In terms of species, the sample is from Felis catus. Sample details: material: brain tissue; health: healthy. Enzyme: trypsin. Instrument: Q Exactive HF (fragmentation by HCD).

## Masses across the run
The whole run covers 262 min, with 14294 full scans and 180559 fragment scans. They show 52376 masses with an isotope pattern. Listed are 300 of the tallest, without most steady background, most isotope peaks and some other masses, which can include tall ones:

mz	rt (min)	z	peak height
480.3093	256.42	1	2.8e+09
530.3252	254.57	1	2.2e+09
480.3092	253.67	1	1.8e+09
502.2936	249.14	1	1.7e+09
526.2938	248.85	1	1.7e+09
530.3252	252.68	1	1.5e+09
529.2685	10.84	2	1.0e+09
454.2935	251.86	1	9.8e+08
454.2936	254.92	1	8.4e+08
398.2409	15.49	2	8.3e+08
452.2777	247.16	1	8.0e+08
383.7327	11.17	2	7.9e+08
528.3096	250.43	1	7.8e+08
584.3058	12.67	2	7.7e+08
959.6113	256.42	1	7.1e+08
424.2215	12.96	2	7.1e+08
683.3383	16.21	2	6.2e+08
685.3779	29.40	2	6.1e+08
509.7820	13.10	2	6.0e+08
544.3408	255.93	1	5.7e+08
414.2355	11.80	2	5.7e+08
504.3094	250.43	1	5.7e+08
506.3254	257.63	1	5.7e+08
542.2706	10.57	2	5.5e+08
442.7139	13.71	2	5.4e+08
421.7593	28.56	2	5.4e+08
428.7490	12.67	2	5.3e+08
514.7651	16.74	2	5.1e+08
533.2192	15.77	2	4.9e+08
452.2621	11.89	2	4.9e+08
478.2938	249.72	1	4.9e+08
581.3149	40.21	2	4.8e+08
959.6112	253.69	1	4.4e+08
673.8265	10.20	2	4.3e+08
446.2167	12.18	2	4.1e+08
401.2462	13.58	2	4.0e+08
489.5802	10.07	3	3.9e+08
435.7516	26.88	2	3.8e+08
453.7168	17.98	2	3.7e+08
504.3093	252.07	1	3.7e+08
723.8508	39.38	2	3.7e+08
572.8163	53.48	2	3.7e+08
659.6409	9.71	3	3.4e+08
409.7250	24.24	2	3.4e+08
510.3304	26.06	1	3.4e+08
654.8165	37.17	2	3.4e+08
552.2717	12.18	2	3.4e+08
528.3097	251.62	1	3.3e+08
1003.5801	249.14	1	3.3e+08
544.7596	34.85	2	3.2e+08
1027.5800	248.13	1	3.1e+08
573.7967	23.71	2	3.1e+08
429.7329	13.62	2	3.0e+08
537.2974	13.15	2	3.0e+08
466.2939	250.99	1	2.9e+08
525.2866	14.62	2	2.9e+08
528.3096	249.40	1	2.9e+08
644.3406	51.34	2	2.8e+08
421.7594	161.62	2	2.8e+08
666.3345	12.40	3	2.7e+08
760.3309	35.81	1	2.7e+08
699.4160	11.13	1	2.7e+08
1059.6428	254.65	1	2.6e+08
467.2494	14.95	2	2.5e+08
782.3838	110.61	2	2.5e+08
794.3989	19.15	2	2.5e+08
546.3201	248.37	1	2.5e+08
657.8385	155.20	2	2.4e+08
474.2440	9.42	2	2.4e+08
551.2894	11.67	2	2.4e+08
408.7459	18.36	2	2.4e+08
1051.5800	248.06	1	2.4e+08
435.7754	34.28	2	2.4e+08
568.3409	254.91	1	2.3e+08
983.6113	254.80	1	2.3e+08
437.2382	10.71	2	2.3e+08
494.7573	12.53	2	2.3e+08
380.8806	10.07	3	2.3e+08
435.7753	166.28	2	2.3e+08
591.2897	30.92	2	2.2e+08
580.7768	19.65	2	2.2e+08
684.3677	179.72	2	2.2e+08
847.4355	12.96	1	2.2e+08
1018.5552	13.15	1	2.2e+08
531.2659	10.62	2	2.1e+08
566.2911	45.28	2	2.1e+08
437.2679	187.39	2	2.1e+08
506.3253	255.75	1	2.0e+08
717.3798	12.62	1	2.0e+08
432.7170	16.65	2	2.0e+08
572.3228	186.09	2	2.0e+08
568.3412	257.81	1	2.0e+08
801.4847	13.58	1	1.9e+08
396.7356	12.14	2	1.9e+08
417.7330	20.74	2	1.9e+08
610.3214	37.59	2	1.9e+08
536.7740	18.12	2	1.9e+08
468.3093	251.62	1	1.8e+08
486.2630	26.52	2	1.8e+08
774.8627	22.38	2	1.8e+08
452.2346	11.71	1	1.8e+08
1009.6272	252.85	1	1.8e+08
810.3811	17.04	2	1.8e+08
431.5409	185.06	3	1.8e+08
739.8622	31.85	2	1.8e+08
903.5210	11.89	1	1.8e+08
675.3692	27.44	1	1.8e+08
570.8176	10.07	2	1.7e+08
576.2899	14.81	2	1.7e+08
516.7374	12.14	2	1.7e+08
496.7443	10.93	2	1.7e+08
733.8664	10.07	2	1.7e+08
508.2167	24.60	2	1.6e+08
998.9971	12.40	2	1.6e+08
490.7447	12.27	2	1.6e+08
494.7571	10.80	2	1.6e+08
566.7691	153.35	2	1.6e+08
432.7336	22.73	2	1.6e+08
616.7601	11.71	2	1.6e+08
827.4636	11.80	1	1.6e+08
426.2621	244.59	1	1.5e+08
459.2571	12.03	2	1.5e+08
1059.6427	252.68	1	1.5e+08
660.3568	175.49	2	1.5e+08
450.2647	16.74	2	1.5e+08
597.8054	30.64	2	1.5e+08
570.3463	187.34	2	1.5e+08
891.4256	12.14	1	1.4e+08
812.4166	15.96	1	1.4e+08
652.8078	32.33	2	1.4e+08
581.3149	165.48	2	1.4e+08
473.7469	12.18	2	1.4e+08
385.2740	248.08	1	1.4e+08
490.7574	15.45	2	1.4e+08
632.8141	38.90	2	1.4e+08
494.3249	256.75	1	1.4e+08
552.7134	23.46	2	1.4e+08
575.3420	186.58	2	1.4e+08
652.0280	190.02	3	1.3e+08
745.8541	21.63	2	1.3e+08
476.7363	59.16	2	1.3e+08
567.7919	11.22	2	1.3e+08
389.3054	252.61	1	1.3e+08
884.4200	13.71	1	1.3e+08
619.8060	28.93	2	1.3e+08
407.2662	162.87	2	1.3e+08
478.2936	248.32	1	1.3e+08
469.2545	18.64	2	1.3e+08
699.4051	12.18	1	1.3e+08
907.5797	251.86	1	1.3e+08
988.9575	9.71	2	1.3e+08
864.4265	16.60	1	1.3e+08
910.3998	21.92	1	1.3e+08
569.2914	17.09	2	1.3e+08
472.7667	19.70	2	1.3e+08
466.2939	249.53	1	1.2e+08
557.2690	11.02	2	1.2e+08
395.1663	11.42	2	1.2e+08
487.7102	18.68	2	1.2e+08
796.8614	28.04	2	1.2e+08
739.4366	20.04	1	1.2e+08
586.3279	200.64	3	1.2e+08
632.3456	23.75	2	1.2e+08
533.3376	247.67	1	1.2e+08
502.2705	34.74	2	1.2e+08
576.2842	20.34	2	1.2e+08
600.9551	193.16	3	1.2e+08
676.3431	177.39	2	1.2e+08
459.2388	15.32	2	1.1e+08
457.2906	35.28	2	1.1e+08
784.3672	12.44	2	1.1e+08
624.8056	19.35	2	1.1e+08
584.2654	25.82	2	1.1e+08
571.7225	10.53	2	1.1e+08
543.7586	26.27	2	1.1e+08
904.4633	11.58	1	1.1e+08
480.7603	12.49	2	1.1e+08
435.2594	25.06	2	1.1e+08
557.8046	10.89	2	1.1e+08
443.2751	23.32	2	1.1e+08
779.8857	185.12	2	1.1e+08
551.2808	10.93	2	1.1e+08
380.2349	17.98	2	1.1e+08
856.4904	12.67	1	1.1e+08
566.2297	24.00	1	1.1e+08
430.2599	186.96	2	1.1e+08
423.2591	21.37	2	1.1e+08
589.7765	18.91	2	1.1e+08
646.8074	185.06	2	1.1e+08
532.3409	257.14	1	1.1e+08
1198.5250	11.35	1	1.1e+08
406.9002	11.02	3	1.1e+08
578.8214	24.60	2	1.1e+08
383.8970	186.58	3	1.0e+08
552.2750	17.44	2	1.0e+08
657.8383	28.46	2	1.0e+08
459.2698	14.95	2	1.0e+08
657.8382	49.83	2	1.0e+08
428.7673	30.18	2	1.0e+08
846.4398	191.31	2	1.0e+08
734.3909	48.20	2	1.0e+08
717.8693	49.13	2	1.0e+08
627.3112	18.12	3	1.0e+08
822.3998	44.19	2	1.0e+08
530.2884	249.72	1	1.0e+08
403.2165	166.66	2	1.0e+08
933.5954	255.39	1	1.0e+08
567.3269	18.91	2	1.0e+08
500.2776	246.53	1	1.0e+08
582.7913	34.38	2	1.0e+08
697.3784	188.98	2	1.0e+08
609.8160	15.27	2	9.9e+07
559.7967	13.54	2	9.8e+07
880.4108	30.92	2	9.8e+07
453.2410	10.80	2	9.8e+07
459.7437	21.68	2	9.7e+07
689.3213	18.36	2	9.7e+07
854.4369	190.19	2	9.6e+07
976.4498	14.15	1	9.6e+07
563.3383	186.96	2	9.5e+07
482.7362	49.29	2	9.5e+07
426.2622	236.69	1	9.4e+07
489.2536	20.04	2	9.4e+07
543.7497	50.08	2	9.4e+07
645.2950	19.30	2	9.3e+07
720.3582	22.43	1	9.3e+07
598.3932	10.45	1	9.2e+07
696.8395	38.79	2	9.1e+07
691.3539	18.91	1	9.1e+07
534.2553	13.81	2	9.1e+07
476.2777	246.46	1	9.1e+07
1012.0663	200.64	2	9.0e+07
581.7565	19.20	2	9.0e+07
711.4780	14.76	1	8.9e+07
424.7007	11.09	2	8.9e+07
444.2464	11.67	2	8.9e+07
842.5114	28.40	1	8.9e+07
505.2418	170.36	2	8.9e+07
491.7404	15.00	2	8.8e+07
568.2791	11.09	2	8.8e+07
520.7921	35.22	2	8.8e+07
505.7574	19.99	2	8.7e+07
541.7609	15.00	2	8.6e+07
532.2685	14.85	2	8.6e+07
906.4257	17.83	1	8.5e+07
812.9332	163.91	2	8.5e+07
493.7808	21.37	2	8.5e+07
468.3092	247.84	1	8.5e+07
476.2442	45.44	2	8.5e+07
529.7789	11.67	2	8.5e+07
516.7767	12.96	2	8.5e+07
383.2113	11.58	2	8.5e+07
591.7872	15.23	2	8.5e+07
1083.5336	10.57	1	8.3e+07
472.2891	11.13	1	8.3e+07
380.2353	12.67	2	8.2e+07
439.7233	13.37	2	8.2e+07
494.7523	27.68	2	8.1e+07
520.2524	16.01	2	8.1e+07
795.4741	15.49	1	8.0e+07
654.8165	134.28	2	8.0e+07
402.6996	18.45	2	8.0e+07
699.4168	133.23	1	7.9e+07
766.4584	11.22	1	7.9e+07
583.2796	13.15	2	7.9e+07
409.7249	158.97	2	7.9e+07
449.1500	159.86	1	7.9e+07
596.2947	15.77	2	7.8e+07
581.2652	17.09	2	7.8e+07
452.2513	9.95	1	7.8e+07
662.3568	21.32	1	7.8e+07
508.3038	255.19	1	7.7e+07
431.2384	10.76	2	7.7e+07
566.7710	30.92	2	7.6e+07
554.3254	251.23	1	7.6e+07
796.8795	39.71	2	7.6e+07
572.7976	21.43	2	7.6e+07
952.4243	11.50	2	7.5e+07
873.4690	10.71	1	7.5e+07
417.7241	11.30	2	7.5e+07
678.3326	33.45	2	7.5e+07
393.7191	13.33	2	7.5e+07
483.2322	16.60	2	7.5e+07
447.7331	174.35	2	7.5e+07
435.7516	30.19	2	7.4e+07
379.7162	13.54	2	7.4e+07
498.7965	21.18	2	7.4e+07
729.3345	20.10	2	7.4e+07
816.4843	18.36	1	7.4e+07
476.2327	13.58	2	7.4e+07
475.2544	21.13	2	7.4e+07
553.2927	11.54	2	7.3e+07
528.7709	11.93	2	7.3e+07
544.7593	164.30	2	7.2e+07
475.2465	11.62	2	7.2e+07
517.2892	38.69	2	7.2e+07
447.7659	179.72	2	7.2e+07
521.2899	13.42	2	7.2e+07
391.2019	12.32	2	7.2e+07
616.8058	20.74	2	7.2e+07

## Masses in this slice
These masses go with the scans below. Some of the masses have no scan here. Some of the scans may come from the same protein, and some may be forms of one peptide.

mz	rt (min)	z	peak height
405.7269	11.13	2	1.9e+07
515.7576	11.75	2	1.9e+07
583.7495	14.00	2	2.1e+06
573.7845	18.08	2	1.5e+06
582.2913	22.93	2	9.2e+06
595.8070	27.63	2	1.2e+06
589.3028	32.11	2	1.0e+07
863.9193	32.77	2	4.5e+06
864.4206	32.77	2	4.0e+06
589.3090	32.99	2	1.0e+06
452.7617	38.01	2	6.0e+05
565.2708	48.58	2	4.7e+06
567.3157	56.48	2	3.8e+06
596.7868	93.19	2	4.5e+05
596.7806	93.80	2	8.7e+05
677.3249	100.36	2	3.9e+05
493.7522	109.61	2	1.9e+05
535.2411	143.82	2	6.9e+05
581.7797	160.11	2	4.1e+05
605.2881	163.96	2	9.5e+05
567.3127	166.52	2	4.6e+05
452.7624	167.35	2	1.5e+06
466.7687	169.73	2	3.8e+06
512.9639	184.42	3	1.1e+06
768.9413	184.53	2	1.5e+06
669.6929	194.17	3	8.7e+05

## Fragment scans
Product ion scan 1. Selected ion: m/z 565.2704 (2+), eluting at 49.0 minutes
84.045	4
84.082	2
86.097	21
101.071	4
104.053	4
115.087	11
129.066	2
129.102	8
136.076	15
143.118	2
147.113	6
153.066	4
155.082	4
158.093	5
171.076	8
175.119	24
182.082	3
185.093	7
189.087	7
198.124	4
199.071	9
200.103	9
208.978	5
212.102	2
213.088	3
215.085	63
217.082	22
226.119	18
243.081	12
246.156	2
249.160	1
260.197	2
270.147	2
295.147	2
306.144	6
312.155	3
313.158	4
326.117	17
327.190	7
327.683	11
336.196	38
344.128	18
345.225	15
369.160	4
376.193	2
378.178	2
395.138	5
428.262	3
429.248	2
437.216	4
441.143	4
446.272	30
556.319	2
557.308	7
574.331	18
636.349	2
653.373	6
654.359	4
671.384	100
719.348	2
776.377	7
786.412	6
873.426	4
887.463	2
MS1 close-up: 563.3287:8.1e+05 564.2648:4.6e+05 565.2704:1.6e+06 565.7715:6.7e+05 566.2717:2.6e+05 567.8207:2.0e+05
Call: C[Pyro-carbamidomethyl]VTDPQTGLR - 0.75; alternatively another sequence or form - 0.25
Source protein: Plectin (PYGM, A0ABI7VTX6), if the peptide is right
Identified fragments: 84.05 immonium Q-NH3, 86.10 immonium L/I, 101.07 immonium Q, 158.09 y1-NH3, 175.12 y1, 185.09 int DP-CO, 189.09 int TD-CO, 198.12 int PQ-CO, 199.07 int TD-H2O, 213.09 int DP, 215.09 a2, 217.08 int TD, 226.12 int PQ, 243.08 b2, 326.12 b3-H2O, 327.19 y6-H2O++, 327.68 y6-NH3++, 336.20 y6++, 344.13 b3, 345.23 y3, 428.26 y4-H2O, 429.25 y4-NH3, 441.14 b4-H2O, 446.27 y4, 556.32 y5-H2O, 557.31 y5-NH3, 574.33 y5, 653.37 y6-H2O, 654.36 y6-NH3, 671.38 y6, 786.41 y7, 887.46 y8

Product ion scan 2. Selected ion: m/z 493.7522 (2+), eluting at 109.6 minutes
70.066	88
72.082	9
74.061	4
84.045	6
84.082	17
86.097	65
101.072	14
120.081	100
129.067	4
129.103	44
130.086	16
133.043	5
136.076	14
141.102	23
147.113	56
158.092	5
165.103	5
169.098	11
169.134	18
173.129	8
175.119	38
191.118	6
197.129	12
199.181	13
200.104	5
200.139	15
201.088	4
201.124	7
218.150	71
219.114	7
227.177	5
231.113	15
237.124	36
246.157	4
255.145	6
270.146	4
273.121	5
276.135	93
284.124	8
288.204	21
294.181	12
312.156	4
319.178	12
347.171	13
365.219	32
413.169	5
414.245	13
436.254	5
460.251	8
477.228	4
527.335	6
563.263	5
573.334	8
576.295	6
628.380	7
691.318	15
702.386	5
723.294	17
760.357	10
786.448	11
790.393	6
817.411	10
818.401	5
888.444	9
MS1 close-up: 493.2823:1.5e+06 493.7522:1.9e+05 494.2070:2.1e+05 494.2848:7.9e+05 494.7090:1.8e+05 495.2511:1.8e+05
Call: VPVDVAC[Carbamidomethyl]AR - 0.90
Source protein: Plectin (PYGM, A0ABI7VTX6)
Identified fragments: 70.07 immonium P, 72.08 immonium V, 133.04 immonium C(cam), 158.09 y1-NH3, 169.13 a2, 175.12 y1, 197.13 b2, 246.16 y2, 477.23 y4, 576.30 y5, 691.32 y6, 790.39 y7
Probably mixed in: PADEIAVDR (2+), giving 169.10 b2, 284.12 b3, 413.17 b4, 460.25 y4, 573.33 y5, 817.41 y7, 888.44 y8

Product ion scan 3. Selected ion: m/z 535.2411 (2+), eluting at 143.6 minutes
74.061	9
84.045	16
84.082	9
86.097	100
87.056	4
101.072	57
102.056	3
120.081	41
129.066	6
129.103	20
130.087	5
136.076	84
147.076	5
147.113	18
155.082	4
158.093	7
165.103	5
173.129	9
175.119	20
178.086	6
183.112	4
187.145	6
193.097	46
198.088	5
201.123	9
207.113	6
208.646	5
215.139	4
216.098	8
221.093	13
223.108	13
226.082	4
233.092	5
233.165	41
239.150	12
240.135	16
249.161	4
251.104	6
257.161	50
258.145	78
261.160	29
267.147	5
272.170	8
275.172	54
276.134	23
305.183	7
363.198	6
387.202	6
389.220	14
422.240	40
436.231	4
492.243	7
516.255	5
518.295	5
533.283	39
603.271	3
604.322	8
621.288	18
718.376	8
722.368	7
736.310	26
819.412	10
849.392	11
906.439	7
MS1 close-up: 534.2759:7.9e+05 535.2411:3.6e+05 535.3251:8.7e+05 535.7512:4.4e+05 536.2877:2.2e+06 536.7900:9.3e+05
Call: GYLDEETSR - 0.99
Source protein: Plectin (PYGM, A0ABI7VTX6)
Identified fragments: 74.06 immonium T, 84.05 immonium E-H2O, 86.10 immonium L/I, 102.06 immonium E, 136.08 immonium Y, 158.09 y1-NH3, 175.12 y1, 193.10 a2, 221.09 b2, 363.20 y3, 492.24 y4, 603.27 y5-H2O, 621.29 y5, 736.31 y6, 849.39 y7
Probably mixed in: YSTNAPGGFR (2+), giving 251.10 b2, 436.23 y4, 533.28 y5, 604.32 y6, 819.41 y8, 906.44 y9

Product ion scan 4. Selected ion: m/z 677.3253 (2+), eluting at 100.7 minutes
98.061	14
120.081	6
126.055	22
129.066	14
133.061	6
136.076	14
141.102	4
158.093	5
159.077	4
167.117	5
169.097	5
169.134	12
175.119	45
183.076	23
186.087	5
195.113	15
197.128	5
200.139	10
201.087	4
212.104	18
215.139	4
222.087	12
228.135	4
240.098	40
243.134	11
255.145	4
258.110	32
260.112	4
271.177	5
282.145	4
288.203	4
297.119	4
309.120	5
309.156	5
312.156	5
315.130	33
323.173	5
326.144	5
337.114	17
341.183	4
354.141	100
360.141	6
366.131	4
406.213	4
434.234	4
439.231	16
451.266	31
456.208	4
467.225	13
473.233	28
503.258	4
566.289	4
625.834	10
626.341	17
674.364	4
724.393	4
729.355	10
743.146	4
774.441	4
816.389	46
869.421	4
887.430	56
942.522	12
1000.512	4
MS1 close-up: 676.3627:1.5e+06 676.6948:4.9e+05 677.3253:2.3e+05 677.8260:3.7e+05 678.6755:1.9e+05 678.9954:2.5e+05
Call: [Gln->pyro-Glu]-QQNLASYDYIR - 0.99
Source protein: Plectin (PYGM, A0ABI7VTX6)
Identified fragments: 136.08 immonium Y, 158.09 y1-NH3, 159.08 int AS, 175.12 y1, 200.14 int NL-CO, 212.10 a2, 222.09 b2-H2O, 228.14 int NL, 240.10 b2, 271.18 y2-NH3, 288.20 y2, 326.14 a3, 337.11 b3-NH3, 354.14 b3, 366.13 int SYD, 439.23 a4, 451.27 y3, 467.23 b4, 566.29 y4, 729.36 y5, 816.39 y6, 869.42 y7-H2O, 887.43 y7, 1000.51 y8

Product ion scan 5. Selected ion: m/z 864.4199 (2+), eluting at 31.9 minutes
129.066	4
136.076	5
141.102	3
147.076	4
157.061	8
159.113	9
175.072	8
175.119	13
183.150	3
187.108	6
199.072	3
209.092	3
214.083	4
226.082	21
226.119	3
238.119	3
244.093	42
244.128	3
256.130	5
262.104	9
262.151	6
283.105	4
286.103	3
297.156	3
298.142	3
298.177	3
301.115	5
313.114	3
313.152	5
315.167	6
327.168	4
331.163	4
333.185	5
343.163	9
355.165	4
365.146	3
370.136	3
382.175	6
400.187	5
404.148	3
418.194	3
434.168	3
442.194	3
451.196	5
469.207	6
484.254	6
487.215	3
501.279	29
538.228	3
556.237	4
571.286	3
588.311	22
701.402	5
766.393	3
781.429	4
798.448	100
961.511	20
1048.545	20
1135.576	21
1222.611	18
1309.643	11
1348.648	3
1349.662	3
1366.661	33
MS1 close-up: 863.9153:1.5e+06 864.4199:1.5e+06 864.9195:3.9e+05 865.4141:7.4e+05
Call: SSSVGSSSSYPISPAASR selected as M+1 - 0.99
Source protein: Plectin (PYGM, A0ABI7VTX6)
Identified fragments: 136.08 immonium Y, 147.08 a2, 157.06 b2-H2O, 159.11 int SV-CO, 175.07 b2, 175.12 y1, 187.11 int SV, 226.12 int SVG-H2O, 238.12 int SPA-H2O, 244.09 b3-H2O, 244.13 int SVG, 256.13 int SPA, 262.10 b3, 262.15 y2, 298.18 int PIS, 327.17 int SPAA, 331.16 int SSVG, 333.19 y3, 343.16 b4-H2O, 400.19 b5-H2O, 418.19 b5, 484.25 y5-NH3, 487.22 b6-H2O, 501.28 y5, 571.29 y6-NH3, 588.31 y6, 701.40 y7, 781.43 y8-NH3, 798.45 y8, 961.51 y9, 1048.55 y10, 1135.58 y11, 1222.61 y12, 1309.64 y13, 1348.65 y14-H2O, 1349.66 y14-H2O isotope, 1366.66 y14

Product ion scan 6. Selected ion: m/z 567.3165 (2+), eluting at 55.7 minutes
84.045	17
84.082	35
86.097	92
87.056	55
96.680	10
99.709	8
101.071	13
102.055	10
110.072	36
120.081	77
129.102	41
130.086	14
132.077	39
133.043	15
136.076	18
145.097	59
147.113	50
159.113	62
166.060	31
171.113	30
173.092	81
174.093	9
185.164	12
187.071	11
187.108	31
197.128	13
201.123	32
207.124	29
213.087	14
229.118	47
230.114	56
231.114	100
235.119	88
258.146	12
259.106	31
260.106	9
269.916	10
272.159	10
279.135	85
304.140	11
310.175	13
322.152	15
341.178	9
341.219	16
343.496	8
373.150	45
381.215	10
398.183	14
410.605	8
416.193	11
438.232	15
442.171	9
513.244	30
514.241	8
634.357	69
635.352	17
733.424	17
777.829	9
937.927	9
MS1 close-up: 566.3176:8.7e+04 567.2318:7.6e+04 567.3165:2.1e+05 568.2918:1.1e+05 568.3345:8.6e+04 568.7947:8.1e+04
Call: TAVEVPVGSFK - 0.99
Source protein: Plectin (PYGM, A0ABI7VTX6)
Identified fragments: 84.05 immonium E-H2O, 84.08 immonium K-NH3, 102.06 immonium E, 120.08 immonium F, 129.10 y1-H2O, 130.09 y1-NH3, 145.10 a2, 147.11 y1, 173.09 b2, 272.16 b3, 381.22 y3, 438.23 y4, 634.36 y6, 733.42 y7

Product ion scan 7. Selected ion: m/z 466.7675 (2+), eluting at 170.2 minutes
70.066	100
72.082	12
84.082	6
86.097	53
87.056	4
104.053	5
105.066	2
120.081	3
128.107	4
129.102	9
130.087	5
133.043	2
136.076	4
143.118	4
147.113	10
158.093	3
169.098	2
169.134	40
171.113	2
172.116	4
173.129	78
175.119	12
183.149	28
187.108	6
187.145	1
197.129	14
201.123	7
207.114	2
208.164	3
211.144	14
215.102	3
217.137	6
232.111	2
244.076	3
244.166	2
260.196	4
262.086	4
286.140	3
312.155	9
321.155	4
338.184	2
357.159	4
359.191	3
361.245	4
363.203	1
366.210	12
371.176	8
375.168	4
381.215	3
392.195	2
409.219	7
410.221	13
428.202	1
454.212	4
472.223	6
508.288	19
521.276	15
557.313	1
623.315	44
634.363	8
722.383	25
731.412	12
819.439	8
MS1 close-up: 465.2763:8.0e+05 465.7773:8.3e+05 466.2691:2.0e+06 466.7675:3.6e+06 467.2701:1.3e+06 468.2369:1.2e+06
Call: LPVDVAYR - 0.99
Source protein: Plectin (PYGM, A0ABI7VTX6)
Identified fragments: 70.07 immonium P, 72.08 immonium V, 86.10 immonium L/I, 136.08 immonium Y, 143.12 int VA-CO, 158.09 y1-NH3, 169.13 int PV-CO, 171.11 int VA, 175.12 y1, 183.15 a2, 187.11 int VD-CO, 197.13 int PV, 211.14 b2, 215.10 int VD, 286.14 int DVA, 312.16 int PVD, 321.16 y2-NH3, 338.18 y2, 392.20 y3-NH3, 409.22 y3, 410.22 y7++, 508.29 y4, 623.32 y5, 722.38 y6, 819.44 y7

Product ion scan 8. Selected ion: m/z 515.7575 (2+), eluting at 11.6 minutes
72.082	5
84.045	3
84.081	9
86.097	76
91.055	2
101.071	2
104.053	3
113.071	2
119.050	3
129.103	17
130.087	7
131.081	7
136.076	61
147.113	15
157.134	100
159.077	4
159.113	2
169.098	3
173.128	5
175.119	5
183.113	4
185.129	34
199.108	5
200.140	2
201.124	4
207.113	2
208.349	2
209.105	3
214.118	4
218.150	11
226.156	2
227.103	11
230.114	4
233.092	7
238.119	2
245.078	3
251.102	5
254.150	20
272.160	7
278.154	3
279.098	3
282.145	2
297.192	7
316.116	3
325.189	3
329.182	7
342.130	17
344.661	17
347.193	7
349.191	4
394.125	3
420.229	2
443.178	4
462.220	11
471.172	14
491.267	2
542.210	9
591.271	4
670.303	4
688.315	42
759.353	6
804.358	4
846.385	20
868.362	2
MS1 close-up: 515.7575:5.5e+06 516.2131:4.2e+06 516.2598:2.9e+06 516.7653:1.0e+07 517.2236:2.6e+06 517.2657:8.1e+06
Call: ALSAPEDEAK - 0.99
Source protein: Plectin (PYGM, A0ABI7VTX6)
Identified fragments: 84.05 immonium E-H2O, 84.08 immonium K-NH3, 86.10 immonium L/I, 129.10 y1-H2O, 130.09 y1-NH3, 131.08 int SA-CO, 147.11 y1, 157.13 a2, 159.08 int SA, 169.10 int AP, 185.13 b2, 199.11 int PE-CO, 200.14 y2-H2O, 201.12 y2-NH3, 218.15 y2, 227.10 int PE, 245.08 int ED, 254.15 b3-H2O, 272.16 b3, 316.12 int DEA, 325.19 b4-H2O, 329.18 y3-H2O, 342.13 int PED, 344.66 y6++, 347.19 y3, 462.22 y4, 471.17 int PEDE, 542.21 int PEDEA, 670.30 y6-H2O, 688.32 y6, 759.35 y7, 846.39 y8

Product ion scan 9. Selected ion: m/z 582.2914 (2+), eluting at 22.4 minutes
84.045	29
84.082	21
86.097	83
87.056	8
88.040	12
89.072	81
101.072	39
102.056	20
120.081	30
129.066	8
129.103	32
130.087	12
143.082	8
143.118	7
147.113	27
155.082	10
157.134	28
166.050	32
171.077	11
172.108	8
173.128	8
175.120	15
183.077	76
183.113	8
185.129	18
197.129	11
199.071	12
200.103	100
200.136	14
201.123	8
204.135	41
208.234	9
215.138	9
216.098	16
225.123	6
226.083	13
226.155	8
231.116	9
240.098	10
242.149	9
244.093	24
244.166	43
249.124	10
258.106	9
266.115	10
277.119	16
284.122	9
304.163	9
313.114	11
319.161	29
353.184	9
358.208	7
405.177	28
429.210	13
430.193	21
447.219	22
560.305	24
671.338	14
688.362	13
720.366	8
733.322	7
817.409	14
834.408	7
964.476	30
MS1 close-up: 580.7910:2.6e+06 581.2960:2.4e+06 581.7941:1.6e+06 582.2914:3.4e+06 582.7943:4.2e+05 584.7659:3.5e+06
Call: AQFEQLQDGK - 0.99
Source protein: Plectin (PYGM, A0ABI7VTX6)
Identified fragments: 84.05 immonium E-H2O, 84.08 immonium K-NH3, 86.10 immonium L/I, 88.04 immonium D, 101.07 immonium Q, 102.06 immonium E, 120.08 immonium F, 129.10 y1-H2O, 130.09 y1-NH3, 147.11 y1, 172.11 a2, 183.08 b2-NH3, 200.10 b2, 204.14 y2, 216.10 int QD-CO, 240.10 int EQ-H2O, 242.15 int QL, 244.09 int QD, 249.12 int FE-CO, 258.11 int EQ, 277.12 int FE, 319.16 y3, 405.18 int QFE, 429.21 y4-H2O, 430.19 y4-NH3, 447.22 y4, 560.31 y5, 671.34 y6-NH3, 688.36 y6, 817.41 y7, 964.48 y8

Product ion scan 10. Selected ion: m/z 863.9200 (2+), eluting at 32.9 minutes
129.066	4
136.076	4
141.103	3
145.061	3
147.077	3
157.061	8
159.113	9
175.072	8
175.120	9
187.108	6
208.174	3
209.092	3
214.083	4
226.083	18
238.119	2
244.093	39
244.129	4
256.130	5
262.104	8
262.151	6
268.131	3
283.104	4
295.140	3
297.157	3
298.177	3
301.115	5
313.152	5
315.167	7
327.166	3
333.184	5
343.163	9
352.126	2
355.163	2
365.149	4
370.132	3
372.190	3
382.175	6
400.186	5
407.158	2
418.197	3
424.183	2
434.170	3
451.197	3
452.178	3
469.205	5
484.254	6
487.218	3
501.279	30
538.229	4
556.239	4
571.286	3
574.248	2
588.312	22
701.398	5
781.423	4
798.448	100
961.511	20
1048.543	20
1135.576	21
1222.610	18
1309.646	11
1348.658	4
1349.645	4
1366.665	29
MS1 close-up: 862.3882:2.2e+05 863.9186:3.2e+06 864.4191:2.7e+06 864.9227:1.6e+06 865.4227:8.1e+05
Call: SSSVGSSSSYPISPAASR - 0.99
Source protein: Plectin (PYGM, A0ABI7VTX6)
Identified fragments: 136.08 immonium Y, 145.06 int GS, 147.08 a2, 157.06 b2-H2O, 159.11 int SV-CO, 175.07 b2, 175.12 y1, 187.11 int SV, 238.12 int SPA-H2O, 244.09 b3-H2O, 244.13 int SVG, 256.13 int SPA, 262.10 b3, 262.15 y2, 298.18 int PIS, 327.17 int SPAA, 343.16 b4-H2O, 400.19 b5-H2O, 418.20 b5, 484.25 y5-NH3, 487.22 b6-H2O, 501.28 y5, 571.29 y6-NH3, 574.25 b7-H2O, 588.31 y6, 701.40 y7, 781.42 y8-NH3, 798.45 y8, 961.51 y9, 1048.54 y10, 1135.58 y11, 1222.61 y12, 1309.65 y13, 1348.66 y14-H2O, 1349.65 y14-NH3, 1366.67 y14

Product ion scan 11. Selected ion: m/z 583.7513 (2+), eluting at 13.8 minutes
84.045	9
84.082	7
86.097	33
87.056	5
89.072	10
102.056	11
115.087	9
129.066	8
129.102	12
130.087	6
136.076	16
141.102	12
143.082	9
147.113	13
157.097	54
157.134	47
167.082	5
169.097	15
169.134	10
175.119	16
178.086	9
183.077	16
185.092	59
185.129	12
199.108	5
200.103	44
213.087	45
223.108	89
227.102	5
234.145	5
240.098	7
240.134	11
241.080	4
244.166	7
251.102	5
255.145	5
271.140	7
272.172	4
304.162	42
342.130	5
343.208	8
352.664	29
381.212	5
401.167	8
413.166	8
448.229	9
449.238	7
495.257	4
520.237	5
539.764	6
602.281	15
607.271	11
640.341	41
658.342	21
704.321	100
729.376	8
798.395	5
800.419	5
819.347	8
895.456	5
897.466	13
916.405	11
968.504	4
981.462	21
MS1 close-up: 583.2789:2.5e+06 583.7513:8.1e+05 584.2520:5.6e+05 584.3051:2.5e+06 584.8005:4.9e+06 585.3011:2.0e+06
Call: SYPDPSTDER - 0.99
Source protein: Plectin (PYGM, A0ABI7VTX6)
Identified fragments: 84.05 immonium E-H2O, 102.06 immonium E, 136.08 immonium Y, 175.12 y1, 223.11 a2, 251.10 b2, 304.16 y2, 352.66 y6++, 401.17 int DPST, 520.24 y4, 607.27 y5, 704.32 y6, 819.35 y7, 916.41 y8
Probably mixed in: AQAPAAPADEVK (2+), giving 147.11 y1, 200.10 b2, 271.14 b3, 658.34 y6, 729.38 y7, 800.42 y8, 897.47 y9, 968.50 y10

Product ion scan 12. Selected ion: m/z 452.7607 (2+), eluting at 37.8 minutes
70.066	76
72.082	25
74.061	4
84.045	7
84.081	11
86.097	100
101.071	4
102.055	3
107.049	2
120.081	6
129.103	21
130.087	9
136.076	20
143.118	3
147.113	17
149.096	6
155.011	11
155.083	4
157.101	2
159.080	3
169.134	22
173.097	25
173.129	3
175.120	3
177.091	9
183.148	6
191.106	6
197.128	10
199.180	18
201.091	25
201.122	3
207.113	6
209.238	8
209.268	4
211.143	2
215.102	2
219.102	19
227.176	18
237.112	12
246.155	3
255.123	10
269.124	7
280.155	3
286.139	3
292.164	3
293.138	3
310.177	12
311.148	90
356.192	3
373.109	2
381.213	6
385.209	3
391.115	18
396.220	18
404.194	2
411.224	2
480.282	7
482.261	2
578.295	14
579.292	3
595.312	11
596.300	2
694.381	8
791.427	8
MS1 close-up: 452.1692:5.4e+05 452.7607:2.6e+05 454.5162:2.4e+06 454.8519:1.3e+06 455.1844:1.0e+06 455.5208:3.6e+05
Call: LPVDVAYK - 0.99
Source protein: Plectin (PYGM, A0ABI7VTX6)
Identified fragments: 70.07 immonium P, 72.08 immonium V, 84.08 immonium K-NH3, 86.10 immonium L/I, 129.10 y1-H2O, 130.09 y1-NH3, 136.08 immonium Y, 147.11 y1, 169.13 int PV-CO, 183.15 a2, 197.13 int PV, 211.14 b2, 215.10 int VD, 286.14 int DVA, 292.16 y2-H2O, 310.18 y2, 381.21 y3, 385.21 int VDVA, 396.22 y7++, 411.22 int PVDV, 480.28 y4, 482.26 int PVDVA, 595.31 y5, 694.38 y6, 791.43 y7

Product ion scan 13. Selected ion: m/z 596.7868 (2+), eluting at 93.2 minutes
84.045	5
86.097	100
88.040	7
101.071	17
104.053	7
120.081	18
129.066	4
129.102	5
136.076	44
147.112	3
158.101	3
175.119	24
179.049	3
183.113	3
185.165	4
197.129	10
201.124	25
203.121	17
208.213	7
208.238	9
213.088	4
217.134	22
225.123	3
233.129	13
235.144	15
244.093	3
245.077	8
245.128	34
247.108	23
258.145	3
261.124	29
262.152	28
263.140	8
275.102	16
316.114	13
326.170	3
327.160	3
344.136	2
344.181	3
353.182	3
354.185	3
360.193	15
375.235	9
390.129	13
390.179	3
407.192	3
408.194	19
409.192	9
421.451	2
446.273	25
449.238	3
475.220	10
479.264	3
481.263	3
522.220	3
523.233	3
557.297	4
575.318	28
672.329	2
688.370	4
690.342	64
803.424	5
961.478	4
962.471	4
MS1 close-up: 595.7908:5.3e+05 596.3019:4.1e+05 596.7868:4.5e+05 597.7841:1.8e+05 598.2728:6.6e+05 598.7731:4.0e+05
Call: [Gln->pyro-Glu]-QYDIDEAISR - 0.99
Source protein: Plectin (PYGM, A0ABI7VTX6)
Identified fragments: 84.05 a1, 86.10 immonium L/I, 88.04 immonium D, 101.07 immonium Q, 136.08 immonium Y, 175.12 y1, 183.11 int IS-H2O, 201.12 int IS, 245.08 int DE, 245.13 y2-NH3, 247.11 a2, 262.15 y2, 275.10 b2, 316.11 int DEA, 375.24 y3, 390.13 b3, 446.27 y4, 557.30 y5-H2O, 575.32 y5, 672.33 y6-H2O, 690.34 y6, 803.42 y7

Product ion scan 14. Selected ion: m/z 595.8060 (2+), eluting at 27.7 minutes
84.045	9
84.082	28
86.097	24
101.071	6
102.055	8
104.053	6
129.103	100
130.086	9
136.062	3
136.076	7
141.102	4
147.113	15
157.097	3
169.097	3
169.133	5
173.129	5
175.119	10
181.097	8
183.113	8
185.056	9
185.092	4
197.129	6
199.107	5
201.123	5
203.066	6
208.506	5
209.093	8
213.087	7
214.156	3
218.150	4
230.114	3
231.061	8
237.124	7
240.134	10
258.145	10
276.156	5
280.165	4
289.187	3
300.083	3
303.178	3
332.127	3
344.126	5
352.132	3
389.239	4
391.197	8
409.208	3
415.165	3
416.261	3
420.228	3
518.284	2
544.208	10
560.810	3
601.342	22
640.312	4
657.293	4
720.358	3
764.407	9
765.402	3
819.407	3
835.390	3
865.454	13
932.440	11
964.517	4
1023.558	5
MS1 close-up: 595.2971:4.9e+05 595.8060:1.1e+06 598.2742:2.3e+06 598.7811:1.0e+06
Call: EPVTYGQLQR - 0.99
Source protein: Plectin (PYGM, A0ABI7VTX6)
Identified fragments: 84.05 immonium E-H2O, 86.10 immonium L/I, 101.07 immonium Q, 102.06 a1, 136.08 immonium Y, 175.12 y1, 199.11 a2, 209.09 b2-H2O, 303.18 y2, 409.21 b4-H2O, 416.26 y3, 601.34 y5, 764.41 y6, 865.45 y7, 964.52 y8

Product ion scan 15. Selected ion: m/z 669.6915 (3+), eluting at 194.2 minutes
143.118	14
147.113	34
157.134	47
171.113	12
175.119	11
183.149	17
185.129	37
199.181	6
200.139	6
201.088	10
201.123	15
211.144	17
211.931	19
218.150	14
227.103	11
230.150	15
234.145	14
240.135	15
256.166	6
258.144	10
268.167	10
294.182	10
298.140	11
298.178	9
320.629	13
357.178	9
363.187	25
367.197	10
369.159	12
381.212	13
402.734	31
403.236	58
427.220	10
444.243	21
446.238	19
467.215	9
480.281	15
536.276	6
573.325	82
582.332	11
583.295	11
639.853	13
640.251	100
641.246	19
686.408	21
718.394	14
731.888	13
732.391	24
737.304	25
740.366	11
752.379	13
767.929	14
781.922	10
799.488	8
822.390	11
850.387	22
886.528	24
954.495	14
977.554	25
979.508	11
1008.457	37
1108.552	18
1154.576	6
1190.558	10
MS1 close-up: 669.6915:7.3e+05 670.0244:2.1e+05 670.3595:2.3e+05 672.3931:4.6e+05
Call: [Gln->pyro-Glu]-QC[Carbamidomethyl]RPDPLTGLSLLPLSEK - 0.99
Source protein: Plectin (PYGM, A0ABI7VTX6)
Identified fragments: 147.11 y1, 258.14 y2-H2O, 298.18 int PLS, 320.63 b5++, 363.19 y3, 369.16 b6++, 427.22 int DPLT, 467.22 b8-H2O++, 573.33 y5, 640.25 b5, 686.41 y6, 737.30 b6, 799.49 y7, 822.39 a7, 850.39 b7, 886.53 y8, 1008.46 b9, 1190.56 b11-H2O

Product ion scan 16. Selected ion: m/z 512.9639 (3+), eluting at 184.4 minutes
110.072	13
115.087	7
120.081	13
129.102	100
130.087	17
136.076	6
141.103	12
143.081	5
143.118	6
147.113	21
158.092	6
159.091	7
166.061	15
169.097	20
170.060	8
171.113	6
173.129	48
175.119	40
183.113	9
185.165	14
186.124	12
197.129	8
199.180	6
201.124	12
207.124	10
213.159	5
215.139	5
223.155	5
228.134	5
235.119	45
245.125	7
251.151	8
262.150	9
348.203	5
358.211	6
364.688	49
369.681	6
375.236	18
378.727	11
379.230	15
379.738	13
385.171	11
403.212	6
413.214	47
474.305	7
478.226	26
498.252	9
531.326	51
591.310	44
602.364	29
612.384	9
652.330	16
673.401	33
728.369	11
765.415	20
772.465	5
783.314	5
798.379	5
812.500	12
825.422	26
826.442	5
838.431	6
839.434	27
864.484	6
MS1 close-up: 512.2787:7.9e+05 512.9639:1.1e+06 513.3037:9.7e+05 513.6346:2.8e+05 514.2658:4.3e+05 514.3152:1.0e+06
Call: APVPASELVAAGVLSR - 0.99
Source protein: Plectin (PYGM, A0ABI7VTX6)
Identified fragments: 141.10 a2, 158.09 y1-NH3, 169.10 b2, 175.12 y1, 228.13 int AGV, 245.13 y2-NH3, 262.15 y2, 358.21 y3-NH3, 375.24 y3, 385.17 int PASE, 474.31 y4, 531.33 y5, 602.36 y6, 652.33 b7, 673.40 y7, 765.42 b8, 772.47 y8, 864.48 b9

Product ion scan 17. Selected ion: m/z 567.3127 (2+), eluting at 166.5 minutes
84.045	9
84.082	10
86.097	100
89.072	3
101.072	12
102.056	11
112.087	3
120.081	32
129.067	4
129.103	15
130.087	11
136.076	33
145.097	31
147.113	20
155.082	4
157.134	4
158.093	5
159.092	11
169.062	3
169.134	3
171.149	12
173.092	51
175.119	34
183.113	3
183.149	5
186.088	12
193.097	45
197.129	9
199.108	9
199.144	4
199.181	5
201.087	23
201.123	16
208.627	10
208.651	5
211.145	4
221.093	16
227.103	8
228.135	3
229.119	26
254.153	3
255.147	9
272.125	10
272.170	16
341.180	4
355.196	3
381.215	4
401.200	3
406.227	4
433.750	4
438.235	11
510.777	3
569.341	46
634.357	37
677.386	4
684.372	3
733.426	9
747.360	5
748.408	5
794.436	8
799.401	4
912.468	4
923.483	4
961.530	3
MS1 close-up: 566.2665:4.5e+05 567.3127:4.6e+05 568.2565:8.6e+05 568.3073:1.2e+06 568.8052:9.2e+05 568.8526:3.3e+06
Same precursor as scan 6, but 111 min later. The peaks in common include that scan's b2, y1, y3, y4, y6 and y7.
Call: TAVEVPVGSFK - 0.99
Source protein: Plectin (PYGM, A0ABI7VTX6)
Identified fragments: 84.05 immonium E-H2O, 84.08 immonium K-NH3, 102.06 immonium E, 120.08 immonium F, 129.10 y1-H2O, 130.09 y1-NH3, 145.10 a2, 147.11 y1, 155.08 b2-H2O, 173.09 b2, 254.15 b3-H2O, 341.18 int PVGS, 381.22 y3, 401.20 b4, 438.24 y4, 634.36 y6, 733.43 y7, 961.53 y9

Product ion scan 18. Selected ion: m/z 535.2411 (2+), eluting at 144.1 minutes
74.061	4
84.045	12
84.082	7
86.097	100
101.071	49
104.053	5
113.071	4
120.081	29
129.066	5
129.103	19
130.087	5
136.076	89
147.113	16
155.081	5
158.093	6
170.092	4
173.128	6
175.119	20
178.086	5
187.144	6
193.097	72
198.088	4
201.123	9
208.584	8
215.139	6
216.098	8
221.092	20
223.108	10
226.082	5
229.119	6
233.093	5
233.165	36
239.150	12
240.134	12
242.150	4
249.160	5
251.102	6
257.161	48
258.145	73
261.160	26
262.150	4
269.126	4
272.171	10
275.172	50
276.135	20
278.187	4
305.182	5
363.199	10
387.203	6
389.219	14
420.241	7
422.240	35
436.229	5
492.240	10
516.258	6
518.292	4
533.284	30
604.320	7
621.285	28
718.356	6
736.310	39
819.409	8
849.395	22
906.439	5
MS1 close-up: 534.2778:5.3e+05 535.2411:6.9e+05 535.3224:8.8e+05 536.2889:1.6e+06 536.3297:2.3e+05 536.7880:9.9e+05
Same precursor as scan 3 and at about the same time. Recurring here: scan 3's b2, y1, y3, y4, y5, y6 and y7.
Call: GYLDEETSR - 0.99
Source protein: Plectin (PYGM, A0ABI7VTX6)
Identified fragments: 74.06 immonium T, 84.05 immonium E-H2O, 86.10 immonium L/I, 136.08 immonium Y, 158.09 y1-NH3, 175.12 y1, 193.10 a2, 221.09 b2, 262.15 y2, 363.20 y3, 492.24 y4, 621.29 y5, 736.31 y6, 849.40 y7
Probably mixed in: YSTNAPGGFR (2+), giving 251.10 b2, 436.23 y4, 533.28 y5, 604.32 y6, 819.41 y8, 906.44 y9

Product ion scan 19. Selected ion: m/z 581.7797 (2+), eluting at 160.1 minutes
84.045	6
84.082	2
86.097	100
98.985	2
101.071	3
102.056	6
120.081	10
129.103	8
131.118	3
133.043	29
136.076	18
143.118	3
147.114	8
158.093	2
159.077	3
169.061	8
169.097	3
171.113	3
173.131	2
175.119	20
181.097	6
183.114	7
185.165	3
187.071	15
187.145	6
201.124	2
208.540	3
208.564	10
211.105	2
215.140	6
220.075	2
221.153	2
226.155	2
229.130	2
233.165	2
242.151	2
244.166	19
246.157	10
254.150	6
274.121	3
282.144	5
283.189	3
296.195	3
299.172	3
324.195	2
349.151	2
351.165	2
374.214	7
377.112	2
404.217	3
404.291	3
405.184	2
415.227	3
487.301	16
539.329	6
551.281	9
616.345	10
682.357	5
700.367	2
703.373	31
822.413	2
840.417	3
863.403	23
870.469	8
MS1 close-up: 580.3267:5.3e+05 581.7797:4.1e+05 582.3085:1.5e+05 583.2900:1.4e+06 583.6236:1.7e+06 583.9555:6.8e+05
Call: EGLC[Carbamidomethyl]SELQAR - 0.99
Source protein: Plectin (PYGM, A0ABI7VTX6)
Identified fragments: 84.05 immonium E-H2O, 86.10 immonium L/I, 101.07 immonium Q, 102.06 a1, 133.04 immonium C(cam), 143.12 int GL-CO, 158.09 y1-NH3, 159.08 a2, 169.06 b2-H2O, 171.11 int GL, 175.12 y1, 187.07 b2, 229.13 y2-NH3, 242.15 int LQ, 246.16 y2, 274.12 int LC[Carbamidomethyl], 282.14 b3-H2O, 374.21 y3, 377.11 int C[Carbamidomethyl]SE, 487.30 y4, 616.35 y5, 703.37 y6, 863.40 y7

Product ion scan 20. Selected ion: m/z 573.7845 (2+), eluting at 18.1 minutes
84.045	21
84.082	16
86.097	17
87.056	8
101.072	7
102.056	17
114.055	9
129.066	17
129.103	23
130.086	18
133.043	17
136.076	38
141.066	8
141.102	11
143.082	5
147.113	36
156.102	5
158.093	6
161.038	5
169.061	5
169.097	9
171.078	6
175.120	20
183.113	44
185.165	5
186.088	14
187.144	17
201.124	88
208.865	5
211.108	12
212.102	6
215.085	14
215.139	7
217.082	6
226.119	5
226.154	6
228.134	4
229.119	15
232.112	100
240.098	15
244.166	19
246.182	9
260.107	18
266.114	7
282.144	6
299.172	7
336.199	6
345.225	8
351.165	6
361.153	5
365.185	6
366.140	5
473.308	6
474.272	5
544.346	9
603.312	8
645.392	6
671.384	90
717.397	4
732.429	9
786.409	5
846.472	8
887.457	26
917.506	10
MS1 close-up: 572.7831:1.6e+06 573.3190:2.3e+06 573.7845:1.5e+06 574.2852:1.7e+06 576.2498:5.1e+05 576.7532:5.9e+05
Call: C[Carbamidomethyl]VTDPQTGLR - 0.99
Source protein: Plectin (PYGM, A0ABI7VTX6)
Identified fragments: 84.05 immonium Q-NH3, 86.10 immonium L/I, 101.07 immonium Q, 133.04 a1, 158.09 y1-NH3, 175.12 y1, 232.11 a2, 260.11 b2, 336.20 y6++, 345.23 y3, 361.15 b3, 671.38 y6, 786.41 y7, 887.46 y8
Probably mixed in: EVANSTANLVK (2+), giving 147.11 y1, 229.12 b2, 246.18 y2, 473.31 y4, 544.35 y5, 645.39 y6, 732.43 y7, 846.47 y8, 917.51 y9

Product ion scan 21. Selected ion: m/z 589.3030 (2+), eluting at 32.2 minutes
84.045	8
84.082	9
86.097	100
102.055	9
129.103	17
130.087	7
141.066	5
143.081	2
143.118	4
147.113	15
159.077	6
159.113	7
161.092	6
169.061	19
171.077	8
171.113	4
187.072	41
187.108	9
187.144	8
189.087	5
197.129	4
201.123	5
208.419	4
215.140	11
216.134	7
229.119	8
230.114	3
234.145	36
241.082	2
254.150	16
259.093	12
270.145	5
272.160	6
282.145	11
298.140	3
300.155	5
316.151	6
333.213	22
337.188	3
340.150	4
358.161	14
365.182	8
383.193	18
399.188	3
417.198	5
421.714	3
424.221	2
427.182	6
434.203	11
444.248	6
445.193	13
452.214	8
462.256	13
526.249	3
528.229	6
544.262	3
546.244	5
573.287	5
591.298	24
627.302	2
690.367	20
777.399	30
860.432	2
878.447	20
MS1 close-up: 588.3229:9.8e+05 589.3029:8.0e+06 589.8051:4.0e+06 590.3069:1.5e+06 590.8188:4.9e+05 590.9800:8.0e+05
Call: EGLTSVEEVSK - 0.99
Source protein: Plectin (PYGM, A0ABI7VTX6)
Identified fragments: 84.05 immonium E-H2O, 84.08 immonium K-NH3, 86.10 immonium L/I, 102.06 a1, 129.10 y1-H2O, 130.09 y1-NH3, 143.12 int GL-CO, 147.11 y1, 159.08 a2, 159.11 int SV-CO, 161.09 int TS-CO, 169.06 b2-H2O, 171.08 int TS-H2O, 171.11 int GL, 187.07 b2, 187.11 int SV, 187.14 int LT-CO, 189.09 int TS, 197.13 int LT-H2O, 201.12 int VE-CO, 215.14 int LT, 216.13 y2-H2O, 229.12 int VE, 234.15 y2, 241.08 int EE-H2O, 259.09 int EE, 272.16 a3, 282.15 b3-H2O, 298.14 int SVE-H2O, 300.16 b3, 316.15 int SVE, 333.21 y3, 340.15 int VEE-H2O, 358.16 int VEE, 383.19 b4-H2O, 417.20 int TSVE, 444.25 y4-H2O, 445.19 int SVEE, 462.26 y4, 573.29 y5-H2O, 591.30 y5, 690.37 y6, 777.40 y7, 860.43 y8-H2O, 878.45 y8

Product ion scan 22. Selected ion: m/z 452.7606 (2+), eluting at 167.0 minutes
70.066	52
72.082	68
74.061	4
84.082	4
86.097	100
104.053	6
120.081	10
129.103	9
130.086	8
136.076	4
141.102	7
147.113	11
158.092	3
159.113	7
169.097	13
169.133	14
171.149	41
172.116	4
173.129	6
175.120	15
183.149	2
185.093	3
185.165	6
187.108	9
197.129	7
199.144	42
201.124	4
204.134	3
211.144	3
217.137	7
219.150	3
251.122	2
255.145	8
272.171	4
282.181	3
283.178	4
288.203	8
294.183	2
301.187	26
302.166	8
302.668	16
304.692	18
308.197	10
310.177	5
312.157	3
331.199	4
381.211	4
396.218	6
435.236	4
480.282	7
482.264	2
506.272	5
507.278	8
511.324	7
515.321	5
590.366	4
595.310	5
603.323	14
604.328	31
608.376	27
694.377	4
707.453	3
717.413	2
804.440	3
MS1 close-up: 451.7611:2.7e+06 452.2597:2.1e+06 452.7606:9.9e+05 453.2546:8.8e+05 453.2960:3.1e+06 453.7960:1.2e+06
The same precursor as scan 12, but 129 min later. Recurring here: that scan's b2, y1, y2, y3, y4, y5, y6 and y7++.
Call: LPVDVAYK - 0.99
Source protein: Plectin (PYGM, A0ABI7VTX6)
Identified fragments: 70.07 immonium P, 72.08 immonium V, 84.08 immonium K-NH3, 86.10 immonium L/I, 129.10 y1-H2O, 130.09 y1-NH3, 136.08 immonium Y, 147.11 y1, 183.15 a2, 211.14 b2, 310.18 y2, 312.16 int PVD, 381.21 y3, 396.22 y7++, 480.28 y4, 482.26 int PVDVA, 595.31 y5, 694.38 y6

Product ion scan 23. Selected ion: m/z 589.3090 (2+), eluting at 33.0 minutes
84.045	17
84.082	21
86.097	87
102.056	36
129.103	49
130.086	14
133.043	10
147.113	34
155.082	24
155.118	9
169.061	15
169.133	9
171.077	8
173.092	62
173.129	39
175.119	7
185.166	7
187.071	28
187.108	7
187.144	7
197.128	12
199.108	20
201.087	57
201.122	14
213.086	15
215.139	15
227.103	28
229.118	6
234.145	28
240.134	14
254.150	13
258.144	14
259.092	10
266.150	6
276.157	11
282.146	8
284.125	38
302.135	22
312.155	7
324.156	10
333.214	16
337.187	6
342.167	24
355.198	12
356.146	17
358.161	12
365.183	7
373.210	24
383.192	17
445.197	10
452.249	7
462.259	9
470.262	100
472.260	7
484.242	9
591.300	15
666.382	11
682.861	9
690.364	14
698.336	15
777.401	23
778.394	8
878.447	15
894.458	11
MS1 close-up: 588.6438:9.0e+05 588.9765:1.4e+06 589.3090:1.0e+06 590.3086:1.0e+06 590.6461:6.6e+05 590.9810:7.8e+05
Same precursor as scan 21. The peaks in common include that scan's y1, y2, y3, y4, y5, y6, y7 and y8.
Call: EGLTSVEEVSK - 0.99
Source protein: Plectin (PYGM, A0ABI7VTX6)
Identified fragments: 84.05 immonium E-H2O, 84.08 immonium K-NH3, 86.10 immonium L/I, 102.06 a1, 129.10 y1-H2O, 130.09 y1-NH3, 147.11 y1, 169.06 b2-H2O, 187.07 b2, 234.15 y2, 282.15 b3-H2O, 333.21 y3, 358.16 int VEE, 383.19 b4-H2O, 445.20 int SVEE, 462.26 y4, 591.30 y5, 690.36 y6, 698.34 b7-H2O, 777.40 y7, 878.45 y8
Probably mixed in: AETVPEEKVDPVPPEK (3+), giving 201.09 b2, 276.16 y2, 302.14 b3, 373.21 y3, 470.26 y4, 666.38 y6

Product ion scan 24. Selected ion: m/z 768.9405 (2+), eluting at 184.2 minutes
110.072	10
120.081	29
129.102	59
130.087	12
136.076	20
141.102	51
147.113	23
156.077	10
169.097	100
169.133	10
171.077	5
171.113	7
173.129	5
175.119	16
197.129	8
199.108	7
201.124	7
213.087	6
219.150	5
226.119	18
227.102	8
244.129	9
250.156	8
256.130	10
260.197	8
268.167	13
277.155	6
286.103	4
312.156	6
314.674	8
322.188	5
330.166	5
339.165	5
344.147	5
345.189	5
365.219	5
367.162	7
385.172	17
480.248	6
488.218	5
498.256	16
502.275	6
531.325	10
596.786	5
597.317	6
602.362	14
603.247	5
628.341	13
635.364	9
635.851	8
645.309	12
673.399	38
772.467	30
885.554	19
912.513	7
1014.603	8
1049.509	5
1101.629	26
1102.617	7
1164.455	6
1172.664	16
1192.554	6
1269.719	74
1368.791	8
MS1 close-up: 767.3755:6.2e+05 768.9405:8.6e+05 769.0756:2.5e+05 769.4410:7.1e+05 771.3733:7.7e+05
The same neutral mass as scan 16, in a different charge state and at about the same time. Shared peaks include that scan's b2, y1, y5, y6, y7 and y8.
Call: APVPASELVAAGVLSR - 0.99
Source protein: Plectin (PYGM, A0ABI7VTX6)
Identified fragments: 141.10 a2, 169.10 b2, 169.13 int PV-CO, 171.11 int VA, 173.13 int LS-CO, 175.12 y1, 197.13 int PV, 201.12 int LS, 250.16 b3-H2O, 256.13 int PAS, 268.17 b3, 312.16 int SEL-H2O, 330.17 int SEL, 365.22 b4, 385.17 int PASE, 498.26 int PASEL, 531.33 y5, 602.36 y6, 635.36 y13++, 673.40 y7, 772.47 y8, 885.55 y9, 1014.60 y10, 1101.63 y11, 1172.66 y12, 1269.72 y13, 1368.79 y14

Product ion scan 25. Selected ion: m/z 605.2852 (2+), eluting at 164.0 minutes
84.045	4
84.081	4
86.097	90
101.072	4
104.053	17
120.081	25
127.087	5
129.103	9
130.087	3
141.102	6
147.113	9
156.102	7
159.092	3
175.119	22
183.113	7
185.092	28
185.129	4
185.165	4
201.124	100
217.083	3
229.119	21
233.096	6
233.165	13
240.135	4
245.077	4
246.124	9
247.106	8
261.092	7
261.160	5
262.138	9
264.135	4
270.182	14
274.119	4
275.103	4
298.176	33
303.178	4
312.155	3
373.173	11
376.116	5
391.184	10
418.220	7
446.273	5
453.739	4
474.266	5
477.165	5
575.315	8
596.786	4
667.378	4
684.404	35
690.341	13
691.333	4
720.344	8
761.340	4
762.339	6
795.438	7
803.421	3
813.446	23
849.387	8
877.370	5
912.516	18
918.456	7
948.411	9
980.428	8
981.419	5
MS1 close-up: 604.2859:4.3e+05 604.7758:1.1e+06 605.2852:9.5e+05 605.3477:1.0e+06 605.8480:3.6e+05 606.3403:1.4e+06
Relative to scan 13, the neutral mass is about 17.00 Da heavier. The peaks in common include scan 13's y1, y4, y5, y6 and y7.
Call: QYDIDEAISR - 0.99
Source protein: Plectin (PYGM, A0ABI7VTX6)
Identified fragments: 84.05 immonium E-H2O, 86.10 immonium L/I, 101.07 a1, 175.12 y1, 264.14 a2, 274.12 b2-H2O, 275.10 b2-NH3, 446.27 y4, 575.32 y5, 596.79 prec-NH3++, 690.34 y6, 803.42 y7, 918.46 y8
Probably mixed in: DIMEDTIEDK (2+), giving 147.11 y1, 229.12 b2, 262.14 y2, 391.18 y3, 720.34 y6, 849.39 y7, 980.43 y8

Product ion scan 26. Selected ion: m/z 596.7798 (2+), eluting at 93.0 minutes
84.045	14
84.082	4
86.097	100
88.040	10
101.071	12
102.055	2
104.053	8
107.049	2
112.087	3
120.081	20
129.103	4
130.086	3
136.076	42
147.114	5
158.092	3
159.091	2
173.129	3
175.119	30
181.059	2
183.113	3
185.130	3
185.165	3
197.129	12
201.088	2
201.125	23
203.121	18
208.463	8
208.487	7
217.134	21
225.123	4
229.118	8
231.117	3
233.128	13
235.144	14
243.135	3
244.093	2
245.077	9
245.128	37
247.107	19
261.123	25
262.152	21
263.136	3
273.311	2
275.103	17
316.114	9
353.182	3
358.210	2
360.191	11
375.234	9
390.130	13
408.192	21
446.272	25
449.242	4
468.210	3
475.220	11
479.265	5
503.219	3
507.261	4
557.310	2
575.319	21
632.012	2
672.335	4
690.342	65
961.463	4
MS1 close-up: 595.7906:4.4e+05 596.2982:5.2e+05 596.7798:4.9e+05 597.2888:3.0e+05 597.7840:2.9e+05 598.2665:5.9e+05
The same precursor as scan 13 and at about the same time. Shared peaks include scan 13's b2, b3, y1, y2, y3, y4, y5 and y6.
Call: [Gln->pyro-Glu]-QYDIDEAISR - 0.99
Source protein: Plectin (PYGM, A0ABI7VTX6)
Identified fragments: 84.05 a1, 86.10 immonium L/I, 88.04 immonium D, 101.07 immonium Q, 102.06 immonium E, 112.09 immonium R-NH3, 136.08 immonium Y, 158.09 y1-NH3, 173.13 int IS-CO, 175.12 y1, 183.11 int IS-H2O, 185.13 int AI, 201.09 int EA, 201.13 int IS, 229.12 int DI, 245.08 int DE, 245.13 y2-NH3, 247.11 a2, 262.15 y2, 275.10 b2, 316.11 int DEA, 358.21 y3-NH3, 375.23 y3, 390.13 b3, 446.27 y4, 475.22 a4, 503.22 b4, 557.31 y5-H2O, 575.32 y5, 672.34 y6-H2O, 690.34 y6

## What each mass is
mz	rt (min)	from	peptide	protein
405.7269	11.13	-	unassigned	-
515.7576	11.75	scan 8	ALSAPEDEAK	PYGM
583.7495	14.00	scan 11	SYPDPSTDER	PYGM
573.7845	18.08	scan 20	C[Carbamidomethyl]VTDPQTGLR	PYGM
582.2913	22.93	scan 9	AQFEQLQDGK	PYGM
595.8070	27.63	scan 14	EPVTYGQLQR	PYGM
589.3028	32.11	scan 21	EGLTSVEEVSK	PYGM
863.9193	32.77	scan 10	SSSVGSSSSYPISPAASR	PYGM
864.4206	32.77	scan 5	SSSVGSSSSYPISPAASR selected as M+1	PYGM
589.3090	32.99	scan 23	EGLTSVEEVSK	PYGM
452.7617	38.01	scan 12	LPVDVAYK	PYGM
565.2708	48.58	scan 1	C[Pyro-carbamidomethyl]VTDPQTGLR (uncertain)	PYGM, if the peptide is right
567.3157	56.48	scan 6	TAVEVPVGSFK	PYGM
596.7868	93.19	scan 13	[Gln->pyro-Glu]-QYDIDEAISR	PYGM
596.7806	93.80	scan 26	[Gln->pyro-Glu]-QYDIDEAISR	PYGM
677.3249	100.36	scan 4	[Gln->pyro-Glu]-QQNLASYDYIR	PYGM
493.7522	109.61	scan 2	VPVDVAC[Carbamidomethyl]AR	PYGM
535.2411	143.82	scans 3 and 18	GYLDEETSR	PYGM
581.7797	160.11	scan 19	EGLC[Carbamidomethyl]SELQAR	PYGM
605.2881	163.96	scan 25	QYDIDEAISR	PYGM
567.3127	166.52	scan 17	TAVEVPVGSFK	PYGM
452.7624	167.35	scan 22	LPVDVAYK	PYGM
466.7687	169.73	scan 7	LPVDVAYR	PYGM
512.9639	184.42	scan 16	APVPASELVAAGVLSR	PYGM
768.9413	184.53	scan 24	APVPASELVAAGVLSR	PYGM
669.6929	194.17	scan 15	[Gln->pyro-Glu]-QC[Carbamidomethyl]RPDPLTGLSLLPLSEK	PYGM

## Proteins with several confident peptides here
- Scans 2, 3, 4, 5, 6, 7, 8, 9, 10, 11, 12, 13, 14, 15, 16, 17, 18, 19, 20, 21, 22, 23, 24, 25 and 26: 17 peptides of Plectin (PYGM, A0ABI7VTX6). These scans cover residues 3538-3565, 3574-3601, 3608-3617, 3623-3633, 3696-3721, 3869-3876, 4020-4030, 4231-4240, 4299-4309, 4447-4454, 4494-4503, 4588-4597 and 4633-4650 of its 4933 residues. Scan 1 may belong here too.